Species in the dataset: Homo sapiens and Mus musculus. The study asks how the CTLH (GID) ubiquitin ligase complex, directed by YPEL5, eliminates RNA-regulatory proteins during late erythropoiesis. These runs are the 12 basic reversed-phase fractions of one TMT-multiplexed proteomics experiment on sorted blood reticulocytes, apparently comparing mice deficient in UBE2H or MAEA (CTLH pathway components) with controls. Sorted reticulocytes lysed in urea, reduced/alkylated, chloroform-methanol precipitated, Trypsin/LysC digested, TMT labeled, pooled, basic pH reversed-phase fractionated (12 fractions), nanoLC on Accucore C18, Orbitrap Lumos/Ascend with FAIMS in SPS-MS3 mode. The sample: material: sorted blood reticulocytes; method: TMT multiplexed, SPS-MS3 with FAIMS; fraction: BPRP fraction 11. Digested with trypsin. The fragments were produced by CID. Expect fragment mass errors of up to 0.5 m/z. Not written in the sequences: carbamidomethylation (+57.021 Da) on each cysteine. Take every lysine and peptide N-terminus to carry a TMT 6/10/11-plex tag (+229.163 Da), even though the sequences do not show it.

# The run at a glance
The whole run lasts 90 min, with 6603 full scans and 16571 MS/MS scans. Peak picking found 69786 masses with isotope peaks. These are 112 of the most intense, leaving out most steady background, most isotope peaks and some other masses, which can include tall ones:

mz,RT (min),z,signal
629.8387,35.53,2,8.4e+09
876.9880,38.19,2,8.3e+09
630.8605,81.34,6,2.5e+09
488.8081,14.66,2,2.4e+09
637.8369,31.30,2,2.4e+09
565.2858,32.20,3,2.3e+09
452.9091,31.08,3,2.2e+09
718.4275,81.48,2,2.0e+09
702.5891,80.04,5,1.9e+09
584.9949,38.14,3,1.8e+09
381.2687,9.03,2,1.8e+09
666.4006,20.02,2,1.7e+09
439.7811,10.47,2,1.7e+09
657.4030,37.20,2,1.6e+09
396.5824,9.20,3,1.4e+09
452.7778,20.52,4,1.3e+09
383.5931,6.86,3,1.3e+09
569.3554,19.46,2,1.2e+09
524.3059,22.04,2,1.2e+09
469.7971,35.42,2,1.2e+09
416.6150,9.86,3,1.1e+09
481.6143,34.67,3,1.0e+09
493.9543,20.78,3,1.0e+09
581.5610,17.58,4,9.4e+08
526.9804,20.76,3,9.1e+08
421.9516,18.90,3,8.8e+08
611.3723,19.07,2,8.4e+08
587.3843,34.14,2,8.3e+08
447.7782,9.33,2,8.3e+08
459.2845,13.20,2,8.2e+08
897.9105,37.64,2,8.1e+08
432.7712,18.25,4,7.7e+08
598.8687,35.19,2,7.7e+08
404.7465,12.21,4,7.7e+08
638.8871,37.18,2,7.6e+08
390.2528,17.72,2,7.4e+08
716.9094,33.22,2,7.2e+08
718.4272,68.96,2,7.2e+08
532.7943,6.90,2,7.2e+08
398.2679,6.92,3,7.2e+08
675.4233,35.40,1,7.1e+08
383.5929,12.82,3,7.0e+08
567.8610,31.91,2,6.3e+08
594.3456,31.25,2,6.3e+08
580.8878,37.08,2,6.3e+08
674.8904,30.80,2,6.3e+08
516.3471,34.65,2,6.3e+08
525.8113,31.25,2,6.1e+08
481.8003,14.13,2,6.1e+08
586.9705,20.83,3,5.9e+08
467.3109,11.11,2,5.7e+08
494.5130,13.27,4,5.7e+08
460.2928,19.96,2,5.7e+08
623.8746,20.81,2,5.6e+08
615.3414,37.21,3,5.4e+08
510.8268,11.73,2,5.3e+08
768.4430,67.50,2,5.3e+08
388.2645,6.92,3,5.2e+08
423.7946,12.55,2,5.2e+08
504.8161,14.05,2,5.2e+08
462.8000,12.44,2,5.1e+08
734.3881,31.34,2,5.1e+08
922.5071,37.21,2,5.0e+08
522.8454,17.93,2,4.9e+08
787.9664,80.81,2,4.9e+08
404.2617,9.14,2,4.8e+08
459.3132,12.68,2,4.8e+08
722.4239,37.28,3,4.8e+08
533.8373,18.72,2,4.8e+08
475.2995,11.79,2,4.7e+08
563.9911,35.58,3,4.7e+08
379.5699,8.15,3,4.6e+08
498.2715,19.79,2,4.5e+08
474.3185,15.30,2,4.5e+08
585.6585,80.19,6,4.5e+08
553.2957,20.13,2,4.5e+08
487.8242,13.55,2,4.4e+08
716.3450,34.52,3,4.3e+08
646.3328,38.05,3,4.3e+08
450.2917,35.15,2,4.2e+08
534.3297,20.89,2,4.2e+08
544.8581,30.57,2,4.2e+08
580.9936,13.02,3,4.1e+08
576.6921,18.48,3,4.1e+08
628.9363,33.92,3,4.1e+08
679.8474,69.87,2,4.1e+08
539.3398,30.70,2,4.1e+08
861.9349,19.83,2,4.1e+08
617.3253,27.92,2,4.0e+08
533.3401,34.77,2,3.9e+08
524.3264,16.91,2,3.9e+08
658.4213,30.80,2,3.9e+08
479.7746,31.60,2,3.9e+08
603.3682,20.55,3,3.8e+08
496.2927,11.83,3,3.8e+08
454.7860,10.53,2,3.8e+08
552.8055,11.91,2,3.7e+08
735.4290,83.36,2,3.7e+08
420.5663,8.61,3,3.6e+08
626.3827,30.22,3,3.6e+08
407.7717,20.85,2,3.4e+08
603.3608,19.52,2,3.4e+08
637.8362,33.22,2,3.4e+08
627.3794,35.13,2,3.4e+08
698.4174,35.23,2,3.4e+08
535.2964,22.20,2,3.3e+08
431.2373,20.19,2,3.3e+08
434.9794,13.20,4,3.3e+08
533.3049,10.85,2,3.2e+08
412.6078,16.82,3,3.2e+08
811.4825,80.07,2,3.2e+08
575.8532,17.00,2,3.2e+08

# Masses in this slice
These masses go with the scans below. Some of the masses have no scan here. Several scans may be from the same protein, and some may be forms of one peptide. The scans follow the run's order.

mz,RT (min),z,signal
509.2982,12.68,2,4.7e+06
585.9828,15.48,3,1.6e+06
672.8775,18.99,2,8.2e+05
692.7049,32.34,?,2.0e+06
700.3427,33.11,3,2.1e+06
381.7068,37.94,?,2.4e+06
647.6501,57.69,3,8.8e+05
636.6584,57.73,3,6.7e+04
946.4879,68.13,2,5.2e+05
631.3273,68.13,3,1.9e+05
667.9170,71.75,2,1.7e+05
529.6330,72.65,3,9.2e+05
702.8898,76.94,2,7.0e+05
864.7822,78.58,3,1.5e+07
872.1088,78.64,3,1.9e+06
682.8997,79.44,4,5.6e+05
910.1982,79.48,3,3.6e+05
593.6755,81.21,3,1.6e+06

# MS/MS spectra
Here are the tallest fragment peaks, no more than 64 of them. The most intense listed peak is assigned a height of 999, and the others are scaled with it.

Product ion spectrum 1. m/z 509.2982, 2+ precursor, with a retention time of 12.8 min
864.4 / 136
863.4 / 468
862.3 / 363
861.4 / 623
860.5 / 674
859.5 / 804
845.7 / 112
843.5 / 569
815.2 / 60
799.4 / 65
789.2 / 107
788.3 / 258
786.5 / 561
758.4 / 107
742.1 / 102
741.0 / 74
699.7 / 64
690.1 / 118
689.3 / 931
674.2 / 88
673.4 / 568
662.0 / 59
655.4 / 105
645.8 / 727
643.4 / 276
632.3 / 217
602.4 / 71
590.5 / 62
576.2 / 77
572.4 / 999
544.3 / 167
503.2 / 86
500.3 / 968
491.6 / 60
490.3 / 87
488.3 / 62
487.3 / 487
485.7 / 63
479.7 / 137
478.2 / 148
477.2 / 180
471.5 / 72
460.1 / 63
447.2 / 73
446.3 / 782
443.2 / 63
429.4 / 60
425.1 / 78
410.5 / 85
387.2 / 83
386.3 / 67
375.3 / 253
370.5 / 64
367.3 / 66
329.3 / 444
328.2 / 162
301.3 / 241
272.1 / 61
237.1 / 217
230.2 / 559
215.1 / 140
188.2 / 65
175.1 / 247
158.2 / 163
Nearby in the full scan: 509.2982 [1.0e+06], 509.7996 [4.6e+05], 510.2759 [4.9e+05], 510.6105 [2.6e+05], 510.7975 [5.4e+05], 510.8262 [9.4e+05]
Interpreted peaks:
158.2,y(1)-NH3
175.1,y(1)
215.1,y(2)-NH3
301.3,a(1)
328.2,y(3)-NH3
329.3,b(1)
386.3,b(2)
443.2,b(3)
446.3,y(4)
447.2,y(4) isotope
500.3,prec-H2O++
544.3,a(4)
572.4,b(4)
632.3,y(6)
655.4,b(5)-H2O
673.4,b(5)
674.2,b(5) isotope
689.3,y(7)
690.1,y(7) isotope
786.5,b(6)
843.5,b(7)
Best match: VGGETLGR
Probability: 0.99
Protein: Hemoglobin subunit beta-H1 (Hbb-bh1, P04444) (or a close relative)

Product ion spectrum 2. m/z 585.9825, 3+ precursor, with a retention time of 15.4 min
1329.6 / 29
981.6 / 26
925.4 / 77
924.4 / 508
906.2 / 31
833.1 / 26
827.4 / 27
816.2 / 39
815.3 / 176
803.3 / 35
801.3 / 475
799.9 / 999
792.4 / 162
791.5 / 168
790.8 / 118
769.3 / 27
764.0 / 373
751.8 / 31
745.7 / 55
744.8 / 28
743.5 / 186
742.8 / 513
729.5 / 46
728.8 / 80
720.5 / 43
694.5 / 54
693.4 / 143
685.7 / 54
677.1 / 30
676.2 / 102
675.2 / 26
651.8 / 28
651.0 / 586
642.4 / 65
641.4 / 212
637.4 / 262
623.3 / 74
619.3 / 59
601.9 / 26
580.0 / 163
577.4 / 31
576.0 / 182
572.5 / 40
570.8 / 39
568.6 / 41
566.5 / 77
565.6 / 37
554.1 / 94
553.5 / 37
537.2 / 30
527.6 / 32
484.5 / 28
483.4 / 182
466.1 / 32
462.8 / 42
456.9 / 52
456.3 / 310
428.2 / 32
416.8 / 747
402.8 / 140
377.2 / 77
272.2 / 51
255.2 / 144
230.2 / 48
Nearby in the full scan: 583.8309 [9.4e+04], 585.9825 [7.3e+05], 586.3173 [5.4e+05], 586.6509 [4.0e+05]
Interpreted peaks:
255.2,y(2)-NH3
272.2,y(2)
416.8,b(5)++
428.2,a(2)
456.3,b(2)
462.8,y(9)++
483.4,y(4)
484.5,y(4) isotope
537.2,y(5)-NH3
554.1,y(5)
580.0,prec-H2O+++
601.9,b(9)++
619.3,b(3)
623.3,y(6)-H2O
637.4,b(10)++
641.4,y(6)
642.4,y(6) isotope
651.0,y(12)++
676.2,b(4)
677.1,b(4) isotope
742.8,b(12)++
791.5,b(13)++
815.3,b(5)-NH3
816.2,b(5)-NH3 isotope
827.4,y(8)
924.4,y(9)
925.4,y(9) isotope
Best match: PEYGRPSVSAPNPR
Probability: 0.99
Protein: Valine--tRNA ligase (Vars1, Q9Z1Q9)

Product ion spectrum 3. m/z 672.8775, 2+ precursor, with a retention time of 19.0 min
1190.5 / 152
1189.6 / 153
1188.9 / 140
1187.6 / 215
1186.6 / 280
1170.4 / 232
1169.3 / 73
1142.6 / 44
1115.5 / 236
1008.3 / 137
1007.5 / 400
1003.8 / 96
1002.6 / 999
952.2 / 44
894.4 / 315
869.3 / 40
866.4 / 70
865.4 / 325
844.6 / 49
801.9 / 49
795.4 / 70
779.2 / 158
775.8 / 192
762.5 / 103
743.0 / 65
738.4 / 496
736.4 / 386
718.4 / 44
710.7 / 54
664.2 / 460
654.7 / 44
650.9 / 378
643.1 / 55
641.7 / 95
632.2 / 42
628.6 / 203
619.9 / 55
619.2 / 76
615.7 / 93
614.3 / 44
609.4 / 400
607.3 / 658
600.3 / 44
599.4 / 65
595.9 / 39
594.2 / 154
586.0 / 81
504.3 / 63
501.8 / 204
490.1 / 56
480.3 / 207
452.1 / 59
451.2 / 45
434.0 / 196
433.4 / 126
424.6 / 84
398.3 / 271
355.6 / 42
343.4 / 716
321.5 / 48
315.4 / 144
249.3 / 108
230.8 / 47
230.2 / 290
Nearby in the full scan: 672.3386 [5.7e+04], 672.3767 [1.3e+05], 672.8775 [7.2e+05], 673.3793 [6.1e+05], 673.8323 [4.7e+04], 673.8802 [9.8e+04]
Interpreted peaks:
343.4,b(1)
398.3,b(5)++
433.4,y(7)++
451.2,y(3)
480.3,b(2)
501.8,y(8)++
504.3,b(7)++
586.0,b(8)++
607.3,y(5)
609.4,b(3)
664.2,prec-H2O++
718.4,y(6)-H2O
736.4,y(6)
738.4,b(4)
795.4,b(5)
865.4,y(7)
866.4,y(7) isotope
894.4,b(6)
1002.6,y(8)
1007.5,b(7)
1142.6,a(8)
Best match: LHEEGVIYR
Probability: 0.99
Protein: Valine--tRNA ligase (Vars1, Q9Z1Q9)

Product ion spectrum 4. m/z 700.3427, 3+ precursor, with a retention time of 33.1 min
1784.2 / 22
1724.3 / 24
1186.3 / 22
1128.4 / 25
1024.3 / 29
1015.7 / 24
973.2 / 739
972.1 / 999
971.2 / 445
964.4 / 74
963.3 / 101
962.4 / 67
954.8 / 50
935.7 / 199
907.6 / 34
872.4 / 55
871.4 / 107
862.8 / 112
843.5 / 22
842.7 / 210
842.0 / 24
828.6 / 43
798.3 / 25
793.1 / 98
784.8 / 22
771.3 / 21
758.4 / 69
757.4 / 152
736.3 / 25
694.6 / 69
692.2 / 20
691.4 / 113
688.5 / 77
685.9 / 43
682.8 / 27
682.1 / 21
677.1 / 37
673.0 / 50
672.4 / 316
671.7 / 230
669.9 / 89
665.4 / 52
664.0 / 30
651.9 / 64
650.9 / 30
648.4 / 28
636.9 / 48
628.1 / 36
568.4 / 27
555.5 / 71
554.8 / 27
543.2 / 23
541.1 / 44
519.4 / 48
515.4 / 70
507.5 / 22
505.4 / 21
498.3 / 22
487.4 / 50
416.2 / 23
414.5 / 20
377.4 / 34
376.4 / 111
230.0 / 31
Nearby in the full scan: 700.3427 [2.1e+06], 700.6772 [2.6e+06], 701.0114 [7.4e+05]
Interpreted peaks: none made
Best match: unknown

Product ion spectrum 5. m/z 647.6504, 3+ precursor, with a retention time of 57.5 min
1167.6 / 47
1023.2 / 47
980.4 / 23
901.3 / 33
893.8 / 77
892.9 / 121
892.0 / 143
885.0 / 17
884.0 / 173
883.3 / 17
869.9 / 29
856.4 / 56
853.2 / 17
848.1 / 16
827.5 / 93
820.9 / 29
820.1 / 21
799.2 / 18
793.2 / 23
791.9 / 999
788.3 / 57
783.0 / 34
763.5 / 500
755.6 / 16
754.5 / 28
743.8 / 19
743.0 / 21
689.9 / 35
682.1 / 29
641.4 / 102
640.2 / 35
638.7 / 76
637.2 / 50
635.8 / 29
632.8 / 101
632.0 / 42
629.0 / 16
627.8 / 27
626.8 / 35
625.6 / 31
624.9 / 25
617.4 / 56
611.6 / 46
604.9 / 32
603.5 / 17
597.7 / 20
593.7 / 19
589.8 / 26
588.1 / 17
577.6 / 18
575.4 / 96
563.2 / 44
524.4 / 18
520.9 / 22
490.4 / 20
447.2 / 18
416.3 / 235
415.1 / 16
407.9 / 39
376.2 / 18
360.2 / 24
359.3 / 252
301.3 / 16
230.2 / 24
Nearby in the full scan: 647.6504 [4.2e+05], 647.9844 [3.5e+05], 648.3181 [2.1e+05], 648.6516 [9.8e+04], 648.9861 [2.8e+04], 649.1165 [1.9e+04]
Interpreted peaks:
359.3,y(3)
360.2,y(3) isotope
416.3,b(2)
520.9,y(9)++
563.2,b(3)
575.4,y(5) or b(9)++
641.4,y(12)++
689.9,y(13)++
763.5,y(14)++
788.3,b(6)
791.9,b(13)++
820.9,y(15)++
827.5,b(14)++
884.0,b(15)++
901.3,b(7)
Best match: ADFPAGIPECGTDALR, carrying a sodium ion in place of a proton (+21.982 Da) at an undetermined site
Probability: 0.90
Protein: Valine--tRNA ligase (Vars1, Q9Z1Q9)

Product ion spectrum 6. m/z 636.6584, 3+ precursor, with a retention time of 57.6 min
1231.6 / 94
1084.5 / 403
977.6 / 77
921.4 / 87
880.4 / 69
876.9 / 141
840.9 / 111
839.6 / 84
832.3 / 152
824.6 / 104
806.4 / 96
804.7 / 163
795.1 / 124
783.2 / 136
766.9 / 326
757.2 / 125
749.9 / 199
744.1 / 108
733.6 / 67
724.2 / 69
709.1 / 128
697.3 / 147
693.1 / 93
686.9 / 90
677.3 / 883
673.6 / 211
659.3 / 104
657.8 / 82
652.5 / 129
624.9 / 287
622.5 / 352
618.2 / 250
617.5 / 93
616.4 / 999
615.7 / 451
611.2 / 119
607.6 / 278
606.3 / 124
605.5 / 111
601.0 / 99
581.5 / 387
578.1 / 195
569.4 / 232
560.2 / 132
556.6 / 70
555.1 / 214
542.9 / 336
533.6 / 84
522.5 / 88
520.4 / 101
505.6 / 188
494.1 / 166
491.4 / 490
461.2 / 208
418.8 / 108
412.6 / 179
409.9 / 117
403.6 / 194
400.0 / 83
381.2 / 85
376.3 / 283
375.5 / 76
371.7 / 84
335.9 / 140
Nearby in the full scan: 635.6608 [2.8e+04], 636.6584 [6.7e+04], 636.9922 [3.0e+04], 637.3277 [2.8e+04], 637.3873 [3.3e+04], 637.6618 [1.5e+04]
Interpreted peaks:
376.3,y(1)
403.6,b(5)++
461.2,b(6)++
491.4,y(2)
542.9,b(7)++
616.4,b(8)++
659.3,y(3)-H2O
677.3,y(3)
733.6,y(9)++
766.9,b(10)++
783.2,y(10)++
806.4,b(5) or y(4)-H2O
824.6,y(4)
921.4,b(6)
1084.5,b(7)
1231.6,b(8)
Best match: IVSYNDYM(+15.99)WDK
Probability: 0.99
Protein: Cilia- and flagella-associated protein 418 (Cfap418, Q3UJP5)

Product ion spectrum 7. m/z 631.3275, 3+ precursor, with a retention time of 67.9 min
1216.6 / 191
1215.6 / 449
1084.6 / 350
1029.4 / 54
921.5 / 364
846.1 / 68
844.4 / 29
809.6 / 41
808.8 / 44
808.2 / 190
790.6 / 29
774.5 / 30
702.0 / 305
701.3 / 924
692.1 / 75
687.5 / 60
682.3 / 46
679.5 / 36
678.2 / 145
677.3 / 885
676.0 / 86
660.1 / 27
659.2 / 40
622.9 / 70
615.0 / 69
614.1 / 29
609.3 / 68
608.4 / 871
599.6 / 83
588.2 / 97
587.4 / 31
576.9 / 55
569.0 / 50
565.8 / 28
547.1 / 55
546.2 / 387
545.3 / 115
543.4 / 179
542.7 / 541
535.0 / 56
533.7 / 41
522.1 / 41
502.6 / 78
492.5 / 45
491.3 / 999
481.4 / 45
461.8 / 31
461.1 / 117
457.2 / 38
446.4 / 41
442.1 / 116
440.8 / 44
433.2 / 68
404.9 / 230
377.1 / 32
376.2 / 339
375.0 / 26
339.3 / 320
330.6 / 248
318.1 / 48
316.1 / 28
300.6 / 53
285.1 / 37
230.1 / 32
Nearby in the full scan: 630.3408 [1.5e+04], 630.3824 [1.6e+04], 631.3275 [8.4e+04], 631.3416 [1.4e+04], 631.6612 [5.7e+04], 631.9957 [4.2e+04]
Relative to scan 6, this peptide measures about 15.99 Da lighter. Recurring here: scan 6's b(6), b(6)++, b(7), b(7)++, y(1), y(2) and y(3). Moved by the same mass, divided by the ion's charge: that scan's b(8) to 1215.6, b(8)++ to 608.4, y(4) to 808.2.
Interpreted peaks:
339.3,y(3)++
376.2,y(1)
377.1,y(1) isotope
404.9,y(4)++
442.1,b(2)
461.1,b(6)++
491.3,y(2)
542.7,b(7)++
608.4,b(8)++
659.2,y(3)-H2O
677.3,y(3)
678.2,y(3) isotope
682.3,y(8)++
701.3,b(9)++
808.2,y(4)
921.5,b(6)
1084.6,b(7)
1215.6,b(8)
1216.6,b(8) isotope
Best match: IVSYNDYMWDK
Probability: 0.99
Protein: Cilia- and flagella-associated protein 418 (Cfap418, Q3UJP5)

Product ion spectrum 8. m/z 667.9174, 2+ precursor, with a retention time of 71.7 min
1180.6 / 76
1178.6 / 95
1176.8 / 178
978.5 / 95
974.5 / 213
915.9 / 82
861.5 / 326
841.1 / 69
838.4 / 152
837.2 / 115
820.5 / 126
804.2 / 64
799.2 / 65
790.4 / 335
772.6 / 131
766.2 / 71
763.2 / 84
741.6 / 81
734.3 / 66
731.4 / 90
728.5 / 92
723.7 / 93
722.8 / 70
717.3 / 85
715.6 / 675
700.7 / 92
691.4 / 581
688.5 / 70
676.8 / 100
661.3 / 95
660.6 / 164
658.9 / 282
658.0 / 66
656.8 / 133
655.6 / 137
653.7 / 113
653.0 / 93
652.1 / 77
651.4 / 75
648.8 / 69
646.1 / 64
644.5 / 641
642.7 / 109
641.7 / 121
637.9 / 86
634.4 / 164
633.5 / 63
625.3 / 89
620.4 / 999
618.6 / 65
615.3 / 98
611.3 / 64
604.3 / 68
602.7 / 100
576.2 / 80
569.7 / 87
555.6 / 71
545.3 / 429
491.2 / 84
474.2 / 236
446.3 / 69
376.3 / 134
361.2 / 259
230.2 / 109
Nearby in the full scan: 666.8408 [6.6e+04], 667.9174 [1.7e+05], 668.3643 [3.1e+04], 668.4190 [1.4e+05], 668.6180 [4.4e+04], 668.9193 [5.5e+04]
Interpreted peaks:
361.2,b(1)
376.3,y(1)
446.3,a(2)
474.2,b(2)
545.3,b(3)
620.4,y(3)
644.5,b(4)
658.9,prec-H2O++
691.4,y(4)
715.6,b(5)
790.4,y(5)
861.5,y(6)
974.5,y(7)
Best match: MIAVAPFK
Probability: 0.99
Protein: Glutathione S-transferase A4 (Gsta4, P24472)

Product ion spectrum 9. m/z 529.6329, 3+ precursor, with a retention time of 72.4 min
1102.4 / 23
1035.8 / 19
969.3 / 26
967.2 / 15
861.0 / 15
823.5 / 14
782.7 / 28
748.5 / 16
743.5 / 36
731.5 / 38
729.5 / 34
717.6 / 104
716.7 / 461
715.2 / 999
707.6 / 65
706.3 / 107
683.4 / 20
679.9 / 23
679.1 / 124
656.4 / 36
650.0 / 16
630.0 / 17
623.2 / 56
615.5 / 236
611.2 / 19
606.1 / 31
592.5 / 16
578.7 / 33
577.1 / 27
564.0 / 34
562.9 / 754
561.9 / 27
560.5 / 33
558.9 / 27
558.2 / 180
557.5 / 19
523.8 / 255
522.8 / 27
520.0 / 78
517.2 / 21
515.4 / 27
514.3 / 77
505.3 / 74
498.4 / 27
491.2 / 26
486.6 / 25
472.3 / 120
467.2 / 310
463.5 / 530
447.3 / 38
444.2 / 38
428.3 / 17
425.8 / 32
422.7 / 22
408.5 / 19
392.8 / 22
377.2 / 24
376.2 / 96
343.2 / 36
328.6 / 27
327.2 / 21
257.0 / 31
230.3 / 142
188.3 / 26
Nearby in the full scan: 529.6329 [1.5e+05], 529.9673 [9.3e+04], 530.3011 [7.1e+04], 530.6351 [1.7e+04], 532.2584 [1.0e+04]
Interpreted peaks:
343.2,b(1)
376.2,y(1)
377.2,y(1) isotope
422.7,y(5)++
444.2,a(2)
463.5,y(2)
472.3,b(2)
522.8,y(7)++
523.8,prec-H2O+++
558.2,y(8)++
562.9,b(8)++
656.4,b(4)
731.5,y(4)
743.5,b(5)
Best match: LEAISIMDSK + a sodium ion in place of a proton (+21.982 Da) (site open)
Probability: 0.90
Protein: Valine--tRNA ligase (Vars1, Q9Z1Q9)

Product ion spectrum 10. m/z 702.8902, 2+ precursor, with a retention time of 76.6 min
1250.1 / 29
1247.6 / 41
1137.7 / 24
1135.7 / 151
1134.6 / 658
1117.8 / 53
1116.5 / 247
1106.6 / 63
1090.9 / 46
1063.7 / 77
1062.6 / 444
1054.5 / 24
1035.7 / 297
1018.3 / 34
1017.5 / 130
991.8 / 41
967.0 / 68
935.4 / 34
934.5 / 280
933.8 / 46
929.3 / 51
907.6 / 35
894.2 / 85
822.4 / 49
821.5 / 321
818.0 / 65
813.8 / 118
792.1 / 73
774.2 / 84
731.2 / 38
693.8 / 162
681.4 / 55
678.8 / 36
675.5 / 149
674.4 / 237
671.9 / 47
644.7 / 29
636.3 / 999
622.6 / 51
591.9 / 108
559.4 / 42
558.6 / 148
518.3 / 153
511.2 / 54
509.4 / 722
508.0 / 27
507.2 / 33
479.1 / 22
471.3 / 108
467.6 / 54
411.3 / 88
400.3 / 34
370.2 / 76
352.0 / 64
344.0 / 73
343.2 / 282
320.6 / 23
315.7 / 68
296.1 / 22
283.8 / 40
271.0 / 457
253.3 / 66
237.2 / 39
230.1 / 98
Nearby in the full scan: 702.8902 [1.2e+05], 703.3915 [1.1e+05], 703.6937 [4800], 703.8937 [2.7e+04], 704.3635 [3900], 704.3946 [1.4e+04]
Interpreted peaks:
271.0,y(2)
343.2,b(1)
370.2,y(3)
471.3,y(4)
511.2,b(3)
636.3,b(9)++
674.4,b(4)
693.8,prec-H2O++
821.5,b(5)
822.4,b(5) isotope
894.2,y(7)
934.5,b(6)
935.4,b(6) isotope
1017.5,b(7)-H2O
1018.3,b(7)-H2O isotope
1035.7,b(7)
1062.6,y(9)
1063.7,y(9) isotope
1116.5,b(8)-H2O
1134.6,b(8)
1135.7,b(8) isotope
Best match: IPAYFITVHD
Probability: 0.99
Protein: Valine--tRNA ligase (Vars1, Q9Z1Q9)

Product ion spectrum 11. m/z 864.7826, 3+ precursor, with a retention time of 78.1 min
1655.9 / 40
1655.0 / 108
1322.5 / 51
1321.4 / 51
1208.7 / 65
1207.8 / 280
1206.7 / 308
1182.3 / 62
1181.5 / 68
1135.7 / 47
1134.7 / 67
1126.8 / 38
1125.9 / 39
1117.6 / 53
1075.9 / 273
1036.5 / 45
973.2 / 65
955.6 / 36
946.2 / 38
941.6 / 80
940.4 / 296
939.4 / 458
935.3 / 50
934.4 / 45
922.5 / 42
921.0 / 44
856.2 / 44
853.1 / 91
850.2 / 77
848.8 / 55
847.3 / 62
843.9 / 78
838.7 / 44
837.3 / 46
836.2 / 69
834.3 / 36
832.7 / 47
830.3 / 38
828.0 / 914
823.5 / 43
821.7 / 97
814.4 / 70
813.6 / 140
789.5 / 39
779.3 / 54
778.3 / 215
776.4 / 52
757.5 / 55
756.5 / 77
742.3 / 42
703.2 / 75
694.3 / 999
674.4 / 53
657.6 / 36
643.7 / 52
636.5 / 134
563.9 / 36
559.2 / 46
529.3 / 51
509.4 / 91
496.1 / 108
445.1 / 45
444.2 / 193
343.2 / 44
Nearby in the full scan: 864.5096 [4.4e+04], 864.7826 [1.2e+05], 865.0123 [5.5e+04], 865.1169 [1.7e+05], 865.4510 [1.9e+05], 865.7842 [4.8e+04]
Compared with scan 10, this peptide measures about 1187.56 Da heavier. The peaks in common include that scan's b(1), b(4), b(8) and b(9)++.
Interpreted peaks:
343.2,b(1)
444.2,y(4)
445.1,y(4) isotope
559.2,y(5)
636.5,b(9)++
674.4,b(4)
694.3,b(10)++ or y(19)+++
742.3,b(11)++
778.3,b(12)++
828.0,b(13)++
922.5,y(9)-NH3
939.4,y(9)
940.4,y(9) isotope
1134.7,b(8)
1135.7,b(8) isotope
1206.7,y(12)
1207.8,y(12) isotope
Best match: IPAYFITVHDPAVPPGEDPDGR
Probability: 0.99
Protein: Valine--tRNA ligase (Vars1, Q9Z1Q9)

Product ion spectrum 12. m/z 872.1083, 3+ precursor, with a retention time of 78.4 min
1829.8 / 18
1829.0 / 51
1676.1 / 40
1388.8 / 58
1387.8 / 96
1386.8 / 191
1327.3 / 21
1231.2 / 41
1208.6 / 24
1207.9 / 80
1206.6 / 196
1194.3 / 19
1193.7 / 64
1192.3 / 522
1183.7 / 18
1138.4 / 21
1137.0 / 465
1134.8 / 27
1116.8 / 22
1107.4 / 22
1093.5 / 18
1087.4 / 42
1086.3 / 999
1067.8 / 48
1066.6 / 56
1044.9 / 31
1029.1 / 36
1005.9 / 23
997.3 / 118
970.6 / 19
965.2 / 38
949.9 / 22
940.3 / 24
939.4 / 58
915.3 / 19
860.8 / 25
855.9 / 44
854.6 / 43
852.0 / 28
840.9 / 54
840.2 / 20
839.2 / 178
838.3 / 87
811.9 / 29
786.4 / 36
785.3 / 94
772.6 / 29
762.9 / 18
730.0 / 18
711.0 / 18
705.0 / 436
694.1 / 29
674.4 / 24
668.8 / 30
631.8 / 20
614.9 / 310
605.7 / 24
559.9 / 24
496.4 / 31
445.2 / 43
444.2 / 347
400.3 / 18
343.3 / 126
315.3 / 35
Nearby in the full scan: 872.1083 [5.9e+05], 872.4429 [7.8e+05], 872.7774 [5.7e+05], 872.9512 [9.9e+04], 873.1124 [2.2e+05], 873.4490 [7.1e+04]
Interpreted peaks:
315.3,a(1)
343.3,b(1)
444.2,y(4)
445.2,y(4) isotope
674.4,b(4)
705.0,b(10)++
838.3,b(13)++
840.9,y(16)++
939.4,y(9)
940.3,y(9) isotope
1086.3,b(18)++
1116.8,b(8)-H2O
1137.0,y(21)++
1192.3,b(20)++
1206.6,y(12)
1676.1,b(13)
Best match: IPAYFITVHDPAVPPGEDPDGR with a sodium ion in place of a proton (+21.982 Da); the site is not settled
Probability: 0.40
Protein: Valine--tRNA ligase (Vars1, Q9Z1Q9), if the peptide is right

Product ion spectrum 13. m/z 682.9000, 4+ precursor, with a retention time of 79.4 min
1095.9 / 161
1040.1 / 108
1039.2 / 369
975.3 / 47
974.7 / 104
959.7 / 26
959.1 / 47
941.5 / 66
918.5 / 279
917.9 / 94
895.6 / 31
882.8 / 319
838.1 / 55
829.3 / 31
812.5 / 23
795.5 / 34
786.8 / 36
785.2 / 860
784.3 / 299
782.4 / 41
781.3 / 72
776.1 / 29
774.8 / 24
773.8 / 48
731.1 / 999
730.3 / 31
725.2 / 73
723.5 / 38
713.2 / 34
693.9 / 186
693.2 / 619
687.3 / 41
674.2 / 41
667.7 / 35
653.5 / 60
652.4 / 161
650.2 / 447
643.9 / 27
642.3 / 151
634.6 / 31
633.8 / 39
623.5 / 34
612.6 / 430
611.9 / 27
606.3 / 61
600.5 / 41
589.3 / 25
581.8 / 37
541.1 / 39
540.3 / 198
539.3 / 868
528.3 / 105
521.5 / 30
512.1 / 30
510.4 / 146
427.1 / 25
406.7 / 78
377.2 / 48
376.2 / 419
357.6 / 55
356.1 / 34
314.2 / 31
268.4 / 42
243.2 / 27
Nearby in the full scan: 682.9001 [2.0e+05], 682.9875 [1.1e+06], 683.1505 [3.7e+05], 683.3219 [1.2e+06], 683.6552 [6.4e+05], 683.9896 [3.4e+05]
Interpreted peaks:
376.2,y(1)
377.2,y(1) isotope
510.4,y(11)-H2O+++
528.3,b(8)++
539.3,y(2)
540.3,y(2) isotope
642.3,b(10)++
652.4,y(3)
653.5,y(3) isotope
723.5,y(10)++
773.8,y(11)++
784.3,b(12)++
795.5,b(6)-NH3
812.5,b(6)
838.1,y(12)++
882.8,b(14)++
918.5,b(15)++
941.5,b(7)
959.1,y(14)++
974.7,b(16)++
1039.2,b(17)++
1095.9,b(18)++
Best match: GQNALVELQTQRPVALELYK
Probability: 0.99
Protein: HBS1-like protein (Hbs1l, Q69ZS7)

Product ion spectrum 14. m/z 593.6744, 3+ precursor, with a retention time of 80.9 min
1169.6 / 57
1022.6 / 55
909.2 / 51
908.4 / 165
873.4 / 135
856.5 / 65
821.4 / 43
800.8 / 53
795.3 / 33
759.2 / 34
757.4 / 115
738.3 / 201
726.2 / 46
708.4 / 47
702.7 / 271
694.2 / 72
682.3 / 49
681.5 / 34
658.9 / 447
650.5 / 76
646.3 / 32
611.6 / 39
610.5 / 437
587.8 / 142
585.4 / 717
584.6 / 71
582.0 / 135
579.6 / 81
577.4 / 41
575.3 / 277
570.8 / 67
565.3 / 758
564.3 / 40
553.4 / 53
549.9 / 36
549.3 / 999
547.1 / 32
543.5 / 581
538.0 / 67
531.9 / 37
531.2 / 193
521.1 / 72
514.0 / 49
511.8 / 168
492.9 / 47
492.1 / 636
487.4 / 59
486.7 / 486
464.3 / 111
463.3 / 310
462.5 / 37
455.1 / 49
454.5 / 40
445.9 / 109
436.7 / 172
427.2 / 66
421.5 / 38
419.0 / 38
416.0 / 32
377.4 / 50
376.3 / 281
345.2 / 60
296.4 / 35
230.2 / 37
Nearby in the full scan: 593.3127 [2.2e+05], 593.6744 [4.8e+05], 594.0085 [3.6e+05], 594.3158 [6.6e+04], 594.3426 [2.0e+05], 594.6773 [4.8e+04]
Interpreted peaks:
376.3,y(1)
377.4,y(1) isotope
436.7,y(5)++
445.9,b(6)-H2O++
463.3,y(2)
464.3,y(2) isotope
492.9,y(6)++
511.8,b(7)++
585.4,b(8)++
587.8,prec-H2O+++
610.5,y(3)
611.6,y(3) isotope
658.9,b(9)++
702.7,b(10)++
708.4,b(4)
757.4,y(4)
908.4,b(6)
1022.6,b(7)
1169.6,b(8)
Best match: TITYSINFFSK
Probability: 0.99
Protein: 4'-phosphopantetheine phosphatase (Pank4, Q80YV4)

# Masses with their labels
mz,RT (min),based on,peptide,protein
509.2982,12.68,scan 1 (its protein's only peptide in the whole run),VGGETLGR,Hbb-bh1 (or a close relative) (rests on one peptide)
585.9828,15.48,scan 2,PEYGRPSVSAPNPR,Vars1
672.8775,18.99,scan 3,LHEEGVIYR,Vars1
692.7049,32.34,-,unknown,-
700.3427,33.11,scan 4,unknown,-
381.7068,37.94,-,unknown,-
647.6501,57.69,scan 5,ADFPAGIPECGTDALR + a sodium ion in place of a proton (+21.982 Da) (site open),Vars1
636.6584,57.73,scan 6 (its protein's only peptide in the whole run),IVSYNDYM(+15.99)WDK,Cfap418 (rests on one peptide)
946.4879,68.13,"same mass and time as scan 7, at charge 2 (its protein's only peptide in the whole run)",IVSYNDYMWDK,Cfap418 (rests on one peptide)
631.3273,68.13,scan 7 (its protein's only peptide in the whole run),IVSYNDYMWDK,Cfap418 (rests on one peptide)
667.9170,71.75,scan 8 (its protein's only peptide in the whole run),MIAVAPFK,Gsta4 (rests on one peptide)
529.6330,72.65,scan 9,"LEAISIMDSK, carrying a sodium ion in place of a proton (+21.982 Da) at an undetermined site",Vars1
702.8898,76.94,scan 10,IPAYFITVHD,Vars1
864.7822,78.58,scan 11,IPAYFITVHDPAVPPGEDPDGR,Vars1
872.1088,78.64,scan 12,IPAYFITVHDPAVPPGEDPDGR + a sodium ion in place of a proton (+21.982 Da) (site open) (only a guess),"Vars1, if the peptide is right"
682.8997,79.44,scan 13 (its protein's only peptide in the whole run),GQNALVELQTQRPVALELYK,Hbs1l (rests on one peptide)
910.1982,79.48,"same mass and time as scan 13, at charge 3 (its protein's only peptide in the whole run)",GQNALVELQTQRPVALELYK,Hbs1l (rests on one peptide)
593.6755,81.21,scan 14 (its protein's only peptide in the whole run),TITYSINFFSK,Pank4 (rests on one peptide)

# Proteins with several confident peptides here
- Scans 2, 3, 5, 9, 10 and 11: 6 peptides of Valine--tRNA ligase (Vars1, Q9Z1Q9). These scans cover residues 320-333, 461-469, 608-617, 730-751 and 907-922 of its 1263 residues. Scan 12 may belong here too.